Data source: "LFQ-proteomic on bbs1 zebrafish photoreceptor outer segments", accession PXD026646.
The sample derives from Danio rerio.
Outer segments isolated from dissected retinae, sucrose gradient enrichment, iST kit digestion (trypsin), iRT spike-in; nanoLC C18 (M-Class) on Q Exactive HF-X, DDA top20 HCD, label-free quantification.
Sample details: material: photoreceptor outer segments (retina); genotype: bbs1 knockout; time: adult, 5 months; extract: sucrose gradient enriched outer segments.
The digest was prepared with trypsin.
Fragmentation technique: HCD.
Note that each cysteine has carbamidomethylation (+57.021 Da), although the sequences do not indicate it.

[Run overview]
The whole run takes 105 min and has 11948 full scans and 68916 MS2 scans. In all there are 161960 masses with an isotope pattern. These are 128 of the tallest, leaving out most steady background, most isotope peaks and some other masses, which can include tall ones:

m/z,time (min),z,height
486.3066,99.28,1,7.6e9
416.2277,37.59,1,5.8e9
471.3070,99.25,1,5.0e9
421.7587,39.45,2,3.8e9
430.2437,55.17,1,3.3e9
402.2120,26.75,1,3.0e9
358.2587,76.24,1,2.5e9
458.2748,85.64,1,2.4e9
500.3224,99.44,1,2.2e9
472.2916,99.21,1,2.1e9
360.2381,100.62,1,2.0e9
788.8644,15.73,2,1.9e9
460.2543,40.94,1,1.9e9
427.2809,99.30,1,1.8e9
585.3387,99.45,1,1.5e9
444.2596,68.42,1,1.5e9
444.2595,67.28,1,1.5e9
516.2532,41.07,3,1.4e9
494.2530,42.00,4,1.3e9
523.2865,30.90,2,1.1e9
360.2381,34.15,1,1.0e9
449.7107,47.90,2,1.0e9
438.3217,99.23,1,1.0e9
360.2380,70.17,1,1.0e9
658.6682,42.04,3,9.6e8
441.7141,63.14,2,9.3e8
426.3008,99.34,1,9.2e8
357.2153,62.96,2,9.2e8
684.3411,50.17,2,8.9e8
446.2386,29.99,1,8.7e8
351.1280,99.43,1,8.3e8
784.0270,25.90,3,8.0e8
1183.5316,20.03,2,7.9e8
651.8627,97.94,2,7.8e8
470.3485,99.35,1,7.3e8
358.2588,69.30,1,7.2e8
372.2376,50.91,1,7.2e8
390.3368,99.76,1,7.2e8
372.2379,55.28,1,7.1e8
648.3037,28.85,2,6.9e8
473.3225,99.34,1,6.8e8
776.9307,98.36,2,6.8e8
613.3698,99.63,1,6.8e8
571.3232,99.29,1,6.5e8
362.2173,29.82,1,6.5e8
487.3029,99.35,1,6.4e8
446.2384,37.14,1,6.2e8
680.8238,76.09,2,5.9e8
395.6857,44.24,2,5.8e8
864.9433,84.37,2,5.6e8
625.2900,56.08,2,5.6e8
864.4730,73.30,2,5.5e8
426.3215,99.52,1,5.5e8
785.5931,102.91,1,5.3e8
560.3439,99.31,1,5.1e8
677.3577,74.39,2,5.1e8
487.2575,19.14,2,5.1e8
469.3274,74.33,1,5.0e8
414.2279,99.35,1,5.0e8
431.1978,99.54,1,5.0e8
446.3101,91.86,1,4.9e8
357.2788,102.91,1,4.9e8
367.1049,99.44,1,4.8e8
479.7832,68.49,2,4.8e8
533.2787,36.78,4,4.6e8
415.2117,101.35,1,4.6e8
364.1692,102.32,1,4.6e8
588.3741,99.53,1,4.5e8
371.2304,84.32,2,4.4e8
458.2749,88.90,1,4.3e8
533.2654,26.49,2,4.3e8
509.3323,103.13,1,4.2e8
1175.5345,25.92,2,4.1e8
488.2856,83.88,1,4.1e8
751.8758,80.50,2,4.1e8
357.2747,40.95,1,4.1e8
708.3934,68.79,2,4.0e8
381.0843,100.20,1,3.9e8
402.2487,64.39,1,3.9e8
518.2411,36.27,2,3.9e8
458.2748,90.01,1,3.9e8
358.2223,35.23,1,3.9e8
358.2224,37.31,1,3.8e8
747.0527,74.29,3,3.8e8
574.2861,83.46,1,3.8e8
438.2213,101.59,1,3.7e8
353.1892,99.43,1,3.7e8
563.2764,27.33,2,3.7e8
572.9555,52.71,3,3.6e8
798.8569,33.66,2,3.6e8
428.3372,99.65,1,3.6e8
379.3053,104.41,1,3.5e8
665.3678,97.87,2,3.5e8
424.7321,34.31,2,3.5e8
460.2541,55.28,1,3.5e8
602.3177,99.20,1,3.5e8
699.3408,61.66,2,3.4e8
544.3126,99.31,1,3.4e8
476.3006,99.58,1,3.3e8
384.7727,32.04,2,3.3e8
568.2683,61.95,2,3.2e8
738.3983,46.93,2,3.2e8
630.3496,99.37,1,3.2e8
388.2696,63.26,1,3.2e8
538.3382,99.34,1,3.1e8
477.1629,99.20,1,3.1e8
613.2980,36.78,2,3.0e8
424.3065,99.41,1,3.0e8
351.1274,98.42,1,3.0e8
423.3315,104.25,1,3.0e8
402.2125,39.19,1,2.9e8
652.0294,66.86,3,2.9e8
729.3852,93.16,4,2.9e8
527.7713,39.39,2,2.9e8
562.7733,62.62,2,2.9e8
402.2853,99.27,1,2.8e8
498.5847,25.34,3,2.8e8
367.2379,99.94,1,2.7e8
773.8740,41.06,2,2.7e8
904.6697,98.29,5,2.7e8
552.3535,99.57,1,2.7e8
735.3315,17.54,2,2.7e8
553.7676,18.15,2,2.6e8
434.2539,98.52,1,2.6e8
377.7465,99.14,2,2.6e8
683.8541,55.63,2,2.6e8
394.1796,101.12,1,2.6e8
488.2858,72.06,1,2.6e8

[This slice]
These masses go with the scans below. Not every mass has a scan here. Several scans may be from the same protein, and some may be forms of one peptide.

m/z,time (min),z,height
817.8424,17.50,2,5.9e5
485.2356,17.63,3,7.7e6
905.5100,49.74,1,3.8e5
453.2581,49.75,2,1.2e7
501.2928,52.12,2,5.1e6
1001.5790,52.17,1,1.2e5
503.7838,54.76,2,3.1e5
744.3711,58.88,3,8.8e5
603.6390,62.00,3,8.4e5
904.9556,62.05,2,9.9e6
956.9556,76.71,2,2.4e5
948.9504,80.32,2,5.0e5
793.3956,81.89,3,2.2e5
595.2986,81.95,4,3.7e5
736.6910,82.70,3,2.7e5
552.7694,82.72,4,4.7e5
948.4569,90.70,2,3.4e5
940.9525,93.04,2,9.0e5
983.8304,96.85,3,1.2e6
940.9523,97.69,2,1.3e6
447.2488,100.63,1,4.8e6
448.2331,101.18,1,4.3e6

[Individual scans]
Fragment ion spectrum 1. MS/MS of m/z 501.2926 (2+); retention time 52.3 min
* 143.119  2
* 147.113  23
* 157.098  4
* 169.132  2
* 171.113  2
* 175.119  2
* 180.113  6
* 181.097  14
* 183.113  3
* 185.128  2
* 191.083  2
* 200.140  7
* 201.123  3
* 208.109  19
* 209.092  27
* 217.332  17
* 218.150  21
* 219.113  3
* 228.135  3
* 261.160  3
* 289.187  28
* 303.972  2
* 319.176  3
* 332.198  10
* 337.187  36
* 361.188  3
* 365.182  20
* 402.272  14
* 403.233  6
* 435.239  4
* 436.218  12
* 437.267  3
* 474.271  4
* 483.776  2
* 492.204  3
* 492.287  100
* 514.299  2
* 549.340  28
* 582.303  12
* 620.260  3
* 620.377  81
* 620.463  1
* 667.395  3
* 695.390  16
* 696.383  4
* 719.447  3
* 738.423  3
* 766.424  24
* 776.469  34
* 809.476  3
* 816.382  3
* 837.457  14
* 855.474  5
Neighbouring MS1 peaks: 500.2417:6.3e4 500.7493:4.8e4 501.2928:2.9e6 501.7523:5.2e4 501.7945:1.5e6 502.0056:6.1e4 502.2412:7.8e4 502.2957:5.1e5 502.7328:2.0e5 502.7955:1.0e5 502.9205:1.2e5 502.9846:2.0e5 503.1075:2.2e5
Ions assigned: 143.12 [internal-VA-CO], 147.11 [y1+], 157.10 [internal-GV], 171.11 [internal-VA], 185.13 [internal-IA], 200.14 [y2-H2O+], 201.12 [y2-NH3+], 208.11 [b2-H2O+], 209.09 [b2-NH3+], 218.15 [y2+], 219.11 [internal-AF], 228.14 [internal-GVA], 261.16 [internal-FI], 289.19 [y3+], 332.20 [internal-AFI], 365.18 [b4-NH3+], 402.27 [y4+], 403.23 [internal-AFIA], 435.24 [b5-H2O+], 436.22 [b5-NH3+], 437.27 [y9++], 492.29 [p-H2O++], 549.34 [y5+], 582.30 [b6-H2O+], 620.38 [y6+], 695.39 [b7-H2O+], 719.45 [y7+], 766.42 [b8-H2O+], 776.47 [y8+], 837.46 [b9-H2O+], 855.47 [b9+]
Proposed sequence: QPGVAFIAAK
Confidence: almost certain, 99%
From: Cathepsin D (ctsd, Q8AWD9)

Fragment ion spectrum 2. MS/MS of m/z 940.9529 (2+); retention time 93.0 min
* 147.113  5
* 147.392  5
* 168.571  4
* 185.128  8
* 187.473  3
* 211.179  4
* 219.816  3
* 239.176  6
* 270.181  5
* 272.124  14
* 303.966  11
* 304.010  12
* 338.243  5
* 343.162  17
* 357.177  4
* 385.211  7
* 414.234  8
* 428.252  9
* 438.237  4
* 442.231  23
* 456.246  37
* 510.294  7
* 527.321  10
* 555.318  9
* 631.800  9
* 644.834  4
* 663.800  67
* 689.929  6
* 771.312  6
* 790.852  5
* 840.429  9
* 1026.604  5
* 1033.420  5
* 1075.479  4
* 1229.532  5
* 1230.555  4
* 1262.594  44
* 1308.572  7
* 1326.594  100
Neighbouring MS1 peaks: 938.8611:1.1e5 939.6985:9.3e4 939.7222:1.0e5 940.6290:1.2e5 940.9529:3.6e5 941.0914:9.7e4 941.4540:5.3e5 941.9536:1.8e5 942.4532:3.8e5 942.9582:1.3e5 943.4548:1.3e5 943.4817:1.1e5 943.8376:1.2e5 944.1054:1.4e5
Ions assigned: 147.11 [y1+], 185.13 [b2+], 272.12 [internal-VDG], 343.16 [internal-AVDG], 428.25 [a5+], 438.24 [b5-H2O+], 456.25 [b5+], 527.32 [a6+], 555.32 [b6+], 631.80 [y11-CH4SO++], 663.80 [y11++], 771.31 [y6+], 790.85 [y14-NH3++], 1033.42 [y8+], 1229.53 [y10+], 1262.59 [y11-CH4SO+], 1308.57 [y11-H2O+], 1326.59 [y11+]
Proposed sequence: IAVDGVPPVFDMMM[Oxidation]SQK
Confidence: less likely, 35%
Also possible: IAVDGVPPVFDMM[Oxidation]MSQK, less likely, 30%; IAVDGVPPVFDM[Oxidation]MMSQK, less likely, 25%
From: Cathepsin D (ctsd, Q8AWD9)

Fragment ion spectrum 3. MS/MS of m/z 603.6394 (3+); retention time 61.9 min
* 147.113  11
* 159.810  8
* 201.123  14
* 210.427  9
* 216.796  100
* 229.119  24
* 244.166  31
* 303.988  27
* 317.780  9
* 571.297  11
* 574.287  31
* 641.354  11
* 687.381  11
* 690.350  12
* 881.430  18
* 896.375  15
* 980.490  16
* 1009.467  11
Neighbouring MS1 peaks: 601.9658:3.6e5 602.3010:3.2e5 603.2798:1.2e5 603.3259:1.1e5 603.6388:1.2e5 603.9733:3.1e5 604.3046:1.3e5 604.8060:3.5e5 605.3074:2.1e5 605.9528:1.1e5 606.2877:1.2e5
Ions assigned: 147.11 [y1+], 244.17 [y2+], 574.29 [y6+], 687.38 [y7+], 896.38 [b9+], 1009.47 [b10+]
Proposed sequence: NPDTQPGGELLLGGTDPK
Confidence: highly likely, 90%
From: Cathepsin D (ctsd, Q8AWD9)

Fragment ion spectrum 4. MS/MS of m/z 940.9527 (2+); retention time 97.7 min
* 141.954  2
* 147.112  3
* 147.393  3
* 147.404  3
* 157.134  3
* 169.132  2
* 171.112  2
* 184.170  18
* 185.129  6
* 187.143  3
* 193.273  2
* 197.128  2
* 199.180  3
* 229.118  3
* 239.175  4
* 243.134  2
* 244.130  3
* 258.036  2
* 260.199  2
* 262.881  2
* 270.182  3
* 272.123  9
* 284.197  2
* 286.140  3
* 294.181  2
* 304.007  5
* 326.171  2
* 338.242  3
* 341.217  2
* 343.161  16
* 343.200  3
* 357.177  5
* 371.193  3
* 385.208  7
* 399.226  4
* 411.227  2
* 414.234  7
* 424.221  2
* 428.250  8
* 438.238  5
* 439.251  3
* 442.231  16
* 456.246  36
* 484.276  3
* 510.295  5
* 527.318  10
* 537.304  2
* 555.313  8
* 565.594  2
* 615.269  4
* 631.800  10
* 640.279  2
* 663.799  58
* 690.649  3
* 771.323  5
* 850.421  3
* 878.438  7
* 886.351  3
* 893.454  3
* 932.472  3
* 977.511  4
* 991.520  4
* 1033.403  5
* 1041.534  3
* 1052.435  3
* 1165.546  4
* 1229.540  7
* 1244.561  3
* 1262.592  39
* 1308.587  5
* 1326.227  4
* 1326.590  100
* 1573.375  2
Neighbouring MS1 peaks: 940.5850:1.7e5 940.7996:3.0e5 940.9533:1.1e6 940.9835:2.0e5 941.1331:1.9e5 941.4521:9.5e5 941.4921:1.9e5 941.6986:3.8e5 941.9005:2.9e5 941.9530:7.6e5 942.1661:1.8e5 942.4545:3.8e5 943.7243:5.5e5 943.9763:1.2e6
Ions assigned: 147.11 [y1+], 157.13 [a2+], 169.13 [internal-VP-CO], 171.11 [internal-AV], 185.13 [b2+], 197.13 [internal-VP], 272.12 [internal-VDG], 284.20 [b3+], 286.14 [internal-AVD], 294.18 [internal-VPP], 343.16 [internal-AVDG], 371.19 [internal-VDGV], 399.23 [b4+], 428.25 [a5+], 438.24 [b5-H2O+], 456.25 [b5+], 527.32 [a6+], 537.30 [b6-H2O+], 555.31 [b6+], 615.27 [y10++], 631.80 [y11-CH4SO++], 640.28 [y5+], 663.80 [y11++], 771.32 [y6+], 886.35 [y7+], 1033.40 [y8+], 1165.55 [y10-CH4SO+], 1229.54 [y10+], 1262.59 [y11-CH4SO+], 1308.59 [y11-H2O+], 1326.59 [y11+]
Proposed sequence: IAVDGVPPVFDMMM[Oxidation]SQK
Confidence: about even, 55%
Also possible: IAVDGVPPVFDMM[Oxidation]MSQK, about even, 40%
From: Cathepsin D (ctsd, Q8AWD9)

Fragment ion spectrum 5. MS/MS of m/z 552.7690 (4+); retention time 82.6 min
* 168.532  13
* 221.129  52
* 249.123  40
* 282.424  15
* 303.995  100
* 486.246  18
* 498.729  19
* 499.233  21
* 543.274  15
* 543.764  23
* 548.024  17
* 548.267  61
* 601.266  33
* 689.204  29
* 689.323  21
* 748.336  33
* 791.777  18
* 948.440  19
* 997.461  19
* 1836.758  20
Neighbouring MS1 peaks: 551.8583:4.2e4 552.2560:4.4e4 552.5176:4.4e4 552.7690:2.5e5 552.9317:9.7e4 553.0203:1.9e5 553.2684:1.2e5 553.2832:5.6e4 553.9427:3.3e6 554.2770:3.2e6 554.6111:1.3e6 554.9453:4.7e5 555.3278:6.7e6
Ions assigned: 486.25 [y4+], 498.73 [y8++], 499.23 [y8++ M+1], 548.02 [p-H2O++++], 548.27 [y9++], 601.27 [y5+], 748.34 [y6+], 948.44 [b8-NH3+]
Proposed sequence: QQILHSEEFVTFFDHSSR isolated at M+1
Confidence: highly likely, 90%
From: Dynein, cytoplasmic 1, intermediate chain 2a-like isoform X1 (dync1i2b, A0A8M3B334)

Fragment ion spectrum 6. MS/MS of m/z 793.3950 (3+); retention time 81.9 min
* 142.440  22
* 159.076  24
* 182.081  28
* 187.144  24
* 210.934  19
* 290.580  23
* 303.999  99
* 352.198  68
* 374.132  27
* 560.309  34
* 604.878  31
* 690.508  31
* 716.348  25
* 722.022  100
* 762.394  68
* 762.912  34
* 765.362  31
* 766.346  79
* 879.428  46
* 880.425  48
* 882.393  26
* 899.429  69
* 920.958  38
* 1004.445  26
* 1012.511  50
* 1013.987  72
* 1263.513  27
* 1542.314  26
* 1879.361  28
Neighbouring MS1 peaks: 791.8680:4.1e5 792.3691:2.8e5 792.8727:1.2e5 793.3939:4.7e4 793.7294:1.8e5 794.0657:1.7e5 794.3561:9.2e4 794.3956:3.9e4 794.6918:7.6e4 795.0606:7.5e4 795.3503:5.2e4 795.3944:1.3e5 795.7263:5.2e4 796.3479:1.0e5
Ions assigned: 187.14 [a2+], 352.20 [b3+], 560.31 [y5+], 762.39 [y14++], 882.39 [y8-NH3+], 899.43 [y8+], 920.96 [y17++], 1012.51 [y9+], 1013.99 [y18++]
Proposed sequence: TLHWDSDPSTLLLHSDSQLGR
Confidence: highly likely, 90%
From: Dynein, cytoplasmic 1, intermediate chain 2a-like isoform X1 (dync1i2b, A0A8M3B334)

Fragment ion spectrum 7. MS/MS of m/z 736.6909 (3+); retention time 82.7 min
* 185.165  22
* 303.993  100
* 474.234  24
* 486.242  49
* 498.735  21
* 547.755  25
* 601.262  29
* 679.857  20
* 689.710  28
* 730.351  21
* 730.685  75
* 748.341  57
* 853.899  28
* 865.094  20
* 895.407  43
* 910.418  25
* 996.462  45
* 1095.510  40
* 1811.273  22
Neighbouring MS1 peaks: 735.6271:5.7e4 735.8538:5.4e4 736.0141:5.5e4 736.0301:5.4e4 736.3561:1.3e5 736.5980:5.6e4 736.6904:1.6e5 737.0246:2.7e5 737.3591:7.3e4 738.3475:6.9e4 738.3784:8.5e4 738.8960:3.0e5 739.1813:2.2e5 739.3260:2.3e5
Ions assigned: 474.23 [b8-H2O++], 486.24 [y4+], 498.74 [y8++], 601.26 [y5+], 730.35 [b12++], 730.69 [p-NH3+++], 748.34 [y6+], 895.41 [y7+], 910.42 [y15-H2O++], 996.46 [y8+], 1095.51 [y9+]
Proposed sequence: QQILHSEEFVTFFDHSSR isolated at M+1
Confidence: highly likely, 90%
From: Dynein, cytoplasmic 1, intermediate chain 2a-like isoform X1 (dync1i2b, A0A8M3B334)

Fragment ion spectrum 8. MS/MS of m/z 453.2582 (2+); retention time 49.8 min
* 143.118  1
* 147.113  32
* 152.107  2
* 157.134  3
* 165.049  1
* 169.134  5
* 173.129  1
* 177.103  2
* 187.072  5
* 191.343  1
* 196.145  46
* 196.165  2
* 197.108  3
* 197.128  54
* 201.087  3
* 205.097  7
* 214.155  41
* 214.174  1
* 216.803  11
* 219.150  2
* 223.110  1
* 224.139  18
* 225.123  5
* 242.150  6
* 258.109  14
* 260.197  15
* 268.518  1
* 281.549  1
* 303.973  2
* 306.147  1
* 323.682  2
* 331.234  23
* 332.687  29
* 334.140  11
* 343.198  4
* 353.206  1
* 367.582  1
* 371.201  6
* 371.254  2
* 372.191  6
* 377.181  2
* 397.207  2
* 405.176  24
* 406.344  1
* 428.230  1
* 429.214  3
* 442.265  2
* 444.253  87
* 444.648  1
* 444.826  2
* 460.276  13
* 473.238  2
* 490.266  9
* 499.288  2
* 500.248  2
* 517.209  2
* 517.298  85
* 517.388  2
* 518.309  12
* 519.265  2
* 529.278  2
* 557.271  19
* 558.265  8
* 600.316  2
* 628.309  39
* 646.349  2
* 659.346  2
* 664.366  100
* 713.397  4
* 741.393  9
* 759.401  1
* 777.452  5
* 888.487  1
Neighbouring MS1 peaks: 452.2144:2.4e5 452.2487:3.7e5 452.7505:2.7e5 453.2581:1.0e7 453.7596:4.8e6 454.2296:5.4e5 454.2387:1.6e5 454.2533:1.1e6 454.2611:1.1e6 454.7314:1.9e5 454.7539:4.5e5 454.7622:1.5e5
Ions assigned: 147.11 [y1+], 177.10 [internal-FG-CO], 187.07 [internal-GE], 201.09 [internal-EA], 205.10 [internal-FG], 214.16 [a2+], 224.14 [b2-H2O+], 225.12 [b2-NH3+], 242.15 [b2+], 258.11 [internal-GEA], 260.20 [y2+], 323.68 [y6-H2O++], 331.23 [y3+], 332.69 [y6++], 334.14 [internal-FGE], 372.19 [b3-NH3+], 405.18 [internal-FGEA], 428.23 [b4-H2O+], 429.21 [b4-NH3+], 442.27 [y4-H2O+], 444.25 [p-H2O++], 460.28 [y4+], 499.29 [y5-H2O+], 517.30 [y5+], 557.27 [b5-H2O+], 628.31 [b6-H2O+], 646.35 [y6-H2O+], 664.37 [y6+], 741.39 [b7-H2O+], 759.40 [b7+], 777.45 [y7+]
Proposed sequence: QIFGEAIK
Confidence: almost certain, 99%
From: Cathepsin D (ctsd, Q8AWD9)

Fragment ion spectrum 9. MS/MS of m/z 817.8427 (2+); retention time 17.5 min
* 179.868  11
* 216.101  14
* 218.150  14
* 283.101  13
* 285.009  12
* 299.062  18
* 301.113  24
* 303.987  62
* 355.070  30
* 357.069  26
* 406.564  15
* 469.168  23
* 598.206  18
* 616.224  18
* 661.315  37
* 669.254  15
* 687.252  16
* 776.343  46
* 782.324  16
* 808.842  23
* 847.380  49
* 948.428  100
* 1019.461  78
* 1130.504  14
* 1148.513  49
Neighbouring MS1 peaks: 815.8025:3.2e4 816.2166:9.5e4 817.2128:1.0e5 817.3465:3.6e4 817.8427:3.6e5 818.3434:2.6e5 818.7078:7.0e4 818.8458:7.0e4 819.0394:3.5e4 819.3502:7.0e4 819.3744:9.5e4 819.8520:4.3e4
Ions assigned: 218.15 [y2+], 283.10 [b4-H2O+], 301.11 [b4+], 469.17 [b6-H2O+], 598.21 [b7-H2O+], 616.22 [b7+], 661.32 [y6+], 669.25 [b8-H2O+], 687.25 [b8+], 776.34 [y7+], 782.32 [y16++], 808.84 [p-H2O++], 847.38 [y8+], 948.43 [y9+], 1019.46 [y10+], 1130.50 [y11-H2O+], 1148.51 [y11+]
Proposed sequence: AGGDGEEATADGEEQAK
Confidence: almost certain, 99%
From: Heterochromatin protein 1-binding protein 3 (hp1bp3, A0A8M1NV21)

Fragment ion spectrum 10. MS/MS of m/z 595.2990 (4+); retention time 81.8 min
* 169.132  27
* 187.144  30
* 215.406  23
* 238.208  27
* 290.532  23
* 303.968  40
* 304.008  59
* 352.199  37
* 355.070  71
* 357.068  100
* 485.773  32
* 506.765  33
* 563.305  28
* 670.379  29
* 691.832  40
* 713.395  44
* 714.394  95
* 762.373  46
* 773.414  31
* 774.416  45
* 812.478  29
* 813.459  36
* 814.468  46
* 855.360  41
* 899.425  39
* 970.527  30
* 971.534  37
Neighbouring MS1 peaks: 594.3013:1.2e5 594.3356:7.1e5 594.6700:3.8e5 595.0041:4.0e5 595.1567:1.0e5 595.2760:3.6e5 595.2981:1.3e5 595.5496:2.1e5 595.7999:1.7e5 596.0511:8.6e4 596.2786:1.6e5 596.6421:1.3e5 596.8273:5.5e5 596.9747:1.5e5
Ions assigned: 187.14 [a2+], 352.20 [b3+], 506.77 [y9++], 563.31 [y10++], 670.38 [y12++], 762.37 [y7+], 855.36 [b7+], 899.43 [y8+]
Proposed sequence: TLHWDSDPSTLLLHSDSQLGR
Confidence: highly likely, 90%
From: Dynein, cytoplasmic 1, intermediate chain 2a-like isoform X1 (dync1i2b, A0A8M3B334)

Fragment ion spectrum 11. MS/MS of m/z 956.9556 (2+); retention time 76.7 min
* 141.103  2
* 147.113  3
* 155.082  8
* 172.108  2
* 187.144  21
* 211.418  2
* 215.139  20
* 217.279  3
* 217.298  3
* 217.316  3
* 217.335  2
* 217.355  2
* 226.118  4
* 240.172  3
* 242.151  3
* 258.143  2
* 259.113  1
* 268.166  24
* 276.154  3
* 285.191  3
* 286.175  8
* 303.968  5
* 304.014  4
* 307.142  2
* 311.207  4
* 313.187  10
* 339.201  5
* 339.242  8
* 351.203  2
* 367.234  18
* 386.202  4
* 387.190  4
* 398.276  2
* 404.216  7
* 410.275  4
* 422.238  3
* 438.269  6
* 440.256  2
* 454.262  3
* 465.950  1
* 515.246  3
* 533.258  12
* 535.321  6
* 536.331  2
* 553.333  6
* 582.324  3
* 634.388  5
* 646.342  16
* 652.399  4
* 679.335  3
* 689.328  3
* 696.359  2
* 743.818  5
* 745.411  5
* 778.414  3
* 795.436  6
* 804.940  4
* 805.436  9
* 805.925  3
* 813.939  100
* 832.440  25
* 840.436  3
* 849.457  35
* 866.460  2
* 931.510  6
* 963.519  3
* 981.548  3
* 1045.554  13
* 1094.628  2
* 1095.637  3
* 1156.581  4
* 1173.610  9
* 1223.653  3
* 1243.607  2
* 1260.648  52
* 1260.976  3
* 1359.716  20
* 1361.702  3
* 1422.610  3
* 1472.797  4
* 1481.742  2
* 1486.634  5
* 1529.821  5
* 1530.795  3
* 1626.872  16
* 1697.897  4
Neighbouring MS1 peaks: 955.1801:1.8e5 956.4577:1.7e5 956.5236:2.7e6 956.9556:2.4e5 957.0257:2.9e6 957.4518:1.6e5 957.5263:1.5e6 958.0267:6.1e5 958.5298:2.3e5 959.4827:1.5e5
Ions assigned: none made
Proposed sequence: no confident match

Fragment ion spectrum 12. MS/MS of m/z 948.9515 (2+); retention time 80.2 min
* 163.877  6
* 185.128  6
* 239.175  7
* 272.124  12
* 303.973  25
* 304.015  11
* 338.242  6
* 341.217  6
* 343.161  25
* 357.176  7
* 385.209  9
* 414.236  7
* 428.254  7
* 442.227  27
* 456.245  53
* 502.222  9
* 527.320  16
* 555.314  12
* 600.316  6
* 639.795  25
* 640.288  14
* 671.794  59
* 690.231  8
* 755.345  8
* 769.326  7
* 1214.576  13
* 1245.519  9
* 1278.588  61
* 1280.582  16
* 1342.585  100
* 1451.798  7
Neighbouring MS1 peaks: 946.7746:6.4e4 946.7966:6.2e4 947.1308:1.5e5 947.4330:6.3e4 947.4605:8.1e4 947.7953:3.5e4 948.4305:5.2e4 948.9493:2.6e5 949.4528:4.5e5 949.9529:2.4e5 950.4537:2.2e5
Ions assigned: 185.13 [b2+], 272.12 [internal-VDG], 343.16 [internal-AVDG], 456.25 [b5+], 527.32 [a6+], 555.31 [b6+], 639.80 [y11-CH4SO++], 640.29 [y5+], 671.79 [y11++], 1245.52 [y10+], 1278.59 [y11-CH4SO+], 1342.59 [y11+]
Proposed sequence: IAVDGVPPVFDM[Oxidation]MM[Oxidation]SQK
Confidence: about even, 45%
Also possible: IAVDGVPPVFDM[Oxidation]M[Oxidation]MSQK, less likely, 30%; IAVDGVPPVFDMM[Oxidation]M[Oxidation]SQK, less likely, 15%
From: Cathepsin D (ctsd, Q8AWD9)

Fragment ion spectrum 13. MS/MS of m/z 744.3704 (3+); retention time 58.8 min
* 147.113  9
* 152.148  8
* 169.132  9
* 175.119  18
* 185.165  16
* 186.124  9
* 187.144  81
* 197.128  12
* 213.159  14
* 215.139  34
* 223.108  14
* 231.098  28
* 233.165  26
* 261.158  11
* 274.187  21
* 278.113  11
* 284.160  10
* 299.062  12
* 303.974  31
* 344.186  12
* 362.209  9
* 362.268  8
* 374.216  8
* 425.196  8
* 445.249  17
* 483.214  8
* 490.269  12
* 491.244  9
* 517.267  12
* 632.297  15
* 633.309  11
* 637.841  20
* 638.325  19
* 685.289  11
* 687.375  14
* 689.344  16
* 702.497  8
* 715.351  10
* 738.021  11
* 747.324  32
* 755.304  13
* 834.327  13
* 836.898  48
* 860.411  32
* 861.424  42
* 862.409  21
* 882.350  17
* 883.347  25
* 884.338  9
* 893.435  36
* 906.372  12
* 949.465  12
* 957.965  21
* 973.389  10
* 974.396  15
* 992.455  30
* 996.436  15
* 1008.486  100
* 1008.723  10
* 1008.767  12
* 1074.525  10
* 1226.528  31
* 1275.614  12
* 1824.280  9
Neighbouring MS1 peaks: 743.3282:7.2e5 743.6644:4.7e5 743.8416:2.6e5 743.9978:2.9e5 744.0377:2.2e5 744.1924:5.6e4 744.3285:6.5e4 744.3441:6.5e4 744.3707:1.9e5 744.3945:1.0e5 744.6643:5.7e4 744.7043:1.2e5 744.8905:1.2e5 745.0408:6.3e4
Ions assigned: 175.12 [y1+], 187.14 [a2+], 197.13 [b2-H2O+], 215.14 [b2+], 374.22 [y3+], 445.25 [y4+], 687.38 [y6+], 715.35 [y12++], 738.02 [p-H2O+++], 836.90 [b14++], 893.44 [b15++], 949.47 [y16-NH3++], 957.97 [y16++], 1008.49 [y17++]
Proposed sequence: TLTEINENREDVEELAAQR isolated at M+1
Confidence: highly likely, 90%
From: Dynein, cytoplasmic 1, intermediate chain 2a-like isoform X1 (dync1i2b, A0A8M3B334)

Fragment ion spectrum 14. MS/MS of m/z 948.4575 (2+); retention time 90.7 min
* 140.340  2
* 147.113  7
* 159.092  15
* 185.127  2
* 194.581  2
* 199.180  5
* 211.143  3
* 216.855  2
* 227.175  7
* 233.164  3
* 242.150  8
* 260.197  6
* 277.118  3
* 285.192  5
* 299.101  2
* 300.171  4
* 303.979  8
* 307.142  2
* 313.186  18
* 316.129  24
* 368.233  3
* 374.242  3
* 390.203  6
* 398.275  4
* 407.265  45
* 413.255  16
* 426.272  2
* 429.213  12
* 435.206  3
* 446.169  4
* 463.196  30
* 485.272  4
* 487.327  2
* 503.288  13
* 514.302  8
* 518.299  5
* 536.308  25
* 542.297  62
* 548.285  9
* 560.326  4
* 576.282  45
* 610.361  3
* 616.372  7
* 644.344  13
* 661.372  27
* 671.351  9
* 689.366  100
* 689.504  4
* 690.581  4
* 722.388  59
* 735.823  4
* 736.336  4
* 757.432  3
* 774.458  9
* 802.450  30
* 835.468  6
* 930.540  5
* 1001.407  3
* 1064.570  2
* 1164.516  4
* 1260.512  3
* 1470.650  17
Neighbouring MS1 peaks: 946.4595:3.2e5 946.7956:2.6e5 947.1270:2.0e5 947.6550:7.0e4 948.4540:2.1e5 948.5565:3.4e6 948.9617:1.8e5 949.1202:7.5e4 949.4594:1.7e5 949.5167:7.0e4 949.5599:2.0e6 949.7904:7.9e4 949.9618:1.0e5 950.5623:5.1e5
Ions assigned: 147.11 [y1+], 185.13 [b2+], 242.15 [b3+], 285.19 [a4+], 307.14 [y2+], 313.19 [b4+], 398.28 [a5+], 426.27 [b5+], 735.82 [y12++], 1001.41 [y8+], 1260.51 [y10+], 1470.65 [y12+]
Proposed sequence: AIGAIPLMQGEYMVDCK
Confidence: highly likely, 90%
From: Cathepsin D (ctsd, Q8AWD9)

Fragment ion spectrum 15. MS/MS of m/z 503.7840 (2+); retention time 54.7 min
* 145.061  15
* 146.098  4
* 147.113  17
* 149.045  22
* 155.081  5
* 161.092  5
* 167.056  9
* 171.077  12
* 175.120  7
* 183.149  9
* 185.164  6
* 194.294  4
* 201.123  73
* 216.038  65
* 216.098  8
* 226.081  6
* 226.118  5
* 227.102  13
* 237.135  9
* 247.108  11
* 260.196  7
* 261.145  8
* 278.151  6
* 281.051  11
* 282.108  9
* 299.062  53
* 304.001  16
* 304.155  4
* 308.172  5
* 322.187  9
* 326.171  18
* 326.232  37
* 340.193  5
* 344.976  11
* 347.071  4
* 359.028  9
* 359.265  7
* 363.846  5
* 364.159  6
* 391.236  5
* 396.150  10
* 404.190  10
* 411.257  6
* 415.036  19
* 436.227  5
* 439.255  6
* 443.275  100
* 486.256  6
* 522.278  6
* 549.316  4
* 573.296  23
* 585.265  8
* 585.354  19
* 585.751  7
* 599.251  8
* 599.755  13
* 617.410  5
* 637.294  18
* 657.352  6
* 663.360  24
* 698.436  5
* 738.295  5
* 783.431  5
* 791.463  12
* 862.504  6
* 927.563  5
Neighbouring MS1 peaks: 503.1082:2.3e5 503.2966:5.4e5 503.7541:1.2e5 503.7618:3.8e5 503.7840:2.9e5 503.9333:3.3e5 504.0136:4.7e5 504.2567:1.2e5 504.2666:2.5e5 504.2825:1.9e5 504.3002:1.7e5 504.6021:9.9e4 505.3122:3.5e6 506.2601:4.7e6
Ions assigned: 145.06 [b2+], 147.11 [y1+], 216.10 [b3+], 278.15 [y2+], 391.24 [y3+], 617.41 [y5+], 791.46 [y7+], 862.50 [y8+]
Proposed sequence: SGASSIIIMK
Confidence: highly likely, 90%
From: Heterochromatin protein 1-binding protein 3 (hp1bp3, A0A8M1NV21)

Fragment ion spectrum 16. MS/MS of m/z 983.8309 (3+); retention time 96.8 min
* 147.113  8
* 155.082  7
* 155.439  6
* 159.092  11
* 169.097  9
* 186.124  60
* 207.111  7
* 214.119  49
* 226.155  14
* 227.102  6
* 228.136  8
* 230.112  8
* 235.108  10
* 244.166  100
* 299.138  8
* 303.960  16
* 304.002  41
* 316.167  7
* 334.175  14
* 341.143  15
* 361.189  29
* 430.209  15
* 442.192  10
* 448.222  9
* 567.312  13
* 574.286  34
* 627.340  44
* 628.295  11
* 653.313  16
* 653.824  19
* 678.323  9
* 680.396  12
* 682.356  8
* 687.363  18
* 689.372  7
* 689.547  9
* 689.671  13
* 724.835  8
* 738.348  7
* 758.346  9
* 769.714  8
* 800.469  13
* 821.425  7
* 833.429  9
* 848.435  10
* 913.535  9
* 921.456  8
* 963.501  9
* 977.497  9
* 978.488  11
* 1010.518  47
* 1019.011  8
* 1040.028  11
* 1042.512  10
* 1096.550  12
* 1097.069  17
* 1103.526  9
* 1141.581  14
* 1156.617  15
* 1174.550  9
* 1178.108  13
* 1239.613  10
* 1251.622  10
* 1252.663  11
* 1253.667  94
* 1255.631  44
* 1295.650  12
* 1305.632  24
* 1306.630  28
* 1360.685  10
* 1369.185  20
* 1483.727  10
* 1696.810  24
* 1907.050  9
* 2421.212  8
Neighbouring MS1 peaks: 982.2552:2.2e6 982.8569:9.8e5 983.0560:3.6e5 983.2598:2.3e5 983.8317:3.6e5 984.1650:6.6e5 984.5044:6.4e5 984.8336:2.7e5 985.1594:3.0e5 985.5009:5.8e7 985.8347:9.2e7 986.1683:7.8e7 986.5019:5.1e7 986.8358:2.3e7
Compared with scan 3, this peptide measures about 1140.57 Da heavier. The peaks in common include that scan's y1+, y2+ and y6+.
Ions assigned: 147.11 [y1+], 155.08 [internal-PG], 186.12 [a2+], 207.11 [internal-FS-CO], 214.12 [b2+], 226.16 [y2-H2O+], 228.14 [internal-LN], 230.11 [internal-TQ], 235.11 [internal-FS], 244.17 [y2+], 316.17 [internal-VFS-H2O], 334.18 [internal-VFS], 341.14 [internal-PGGE], 361.19 [b3+], 430.21 [b4-H2O+], 442.19 [internal-PDTQ], 448.22 [b4+], 567.31 [internal-PGGELL], 574.29 [y6+], 627.34 [y13++], 682.36 [y14-H2O++], 687.36 [y7+], 758.35 [b6+], 913.54 [y9+], 1040.03 [y20++], 1096.55 [y21++], 1141.58 [b9+], 1156.62 [y12+], 1178.11 [y22++], 1251.62 [y23++], 1253.67 [y13+], 1255.63 [b10+], 1696.81 [b14+]
Proposed sequence: NVFSFYLNRNPDTQPGGELLLGGTDPK
Confidence: almost certain, 99%
From: Cathepsin D (ctsd, Q8AWD9)

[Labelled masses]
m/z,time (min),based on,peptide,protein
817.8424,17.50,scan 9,AGGDGEEATADGEEQAK,hp1bp3
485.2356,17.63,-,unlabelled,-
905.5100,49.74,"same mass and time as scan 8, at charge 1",QIFGEAIK,ctsd
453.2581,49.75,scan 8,QIFGEAIK,ctsd
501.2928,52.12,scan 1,QPGVAFIAAK,ctsd
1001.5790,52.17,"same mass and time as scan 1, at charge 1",QPGVAFIAAK,ctsd
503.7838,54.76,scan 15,SGASSIIIMK,hp1bp3
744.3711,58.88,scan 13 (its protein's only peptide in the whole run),TLTEINENREDVEELAAQR isolated at M+1,dync1i2b (rests on one peptide)
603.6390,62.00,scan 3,NPDTQPGGELLLGGTDPK,ctsd
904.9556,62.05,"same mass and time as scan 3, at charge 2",NPDTQPGGELLLGGTDPK,ctsd
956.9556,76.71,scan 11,unlabelled,-
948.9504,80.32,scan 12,IAVDGVPPVFDM[Oxidation]MM[Oxidation]SQK (site uncertain),ctsd
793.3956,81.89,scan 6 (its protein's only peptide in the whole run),TLHWDSDPSTLLLHSDSQLGR,dync1i2b (rests on one peptide)
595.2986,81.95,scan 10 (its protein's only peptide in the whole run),TLHWDSDPSTLLLHSDSQLGR,dync1i2b (rests on one peptide)
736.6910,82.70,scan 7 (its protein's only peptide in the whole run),QQILHSEEFVTFFDHSSR isolated at M+1,dync1i2b (rests on one peptide)
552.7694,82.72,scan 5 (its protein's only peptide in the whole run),QQILHSEEFVTFFDHSSR isolated at M+1,dync1i2b (rests on one peptide)
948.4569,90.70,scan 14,AIGAIPLMQGEYMVDCK,ctsd
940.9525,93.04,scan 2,IAVDGVPPVFDMMM[Oxidation]SQK (site uncertain),ctsd
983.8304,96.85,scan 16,NVFSFYLNRNPDTQPGGELLLGGTDPK,ctsd
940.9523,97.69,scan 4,IAVDGVPPVFDMMM[Oxidation]SQK (site uncertain),ctsd
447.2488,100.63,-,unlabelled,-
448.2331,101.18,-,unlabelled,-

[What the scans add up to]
- Scans 1, 2, 3, 4, 8, 12, 14 and 16: 6 peptides of Cathepsin D (ctsd, Q8AWD9). These scans cover residues 163-180, 192-208, 213-239 and 300-316 of its 398 residues.
- Scans 5, 6, 7, 10 and 13: 3 peptides of Dynein, cytoplasmic 1, intermediate chain 2a-like isoform X1 (dync1i2b, A0A8M3B334). These scans cover residues 123-143, 221-238 and 624-642 of its 645 residues.
- Scans 9 and 15: 2 peptides of Heterochromatin protein 1-binding protein 3 (hp1bp3, A0A8M1NV21). These scans cover residues 54-70 and 154-163 of its 549 residues.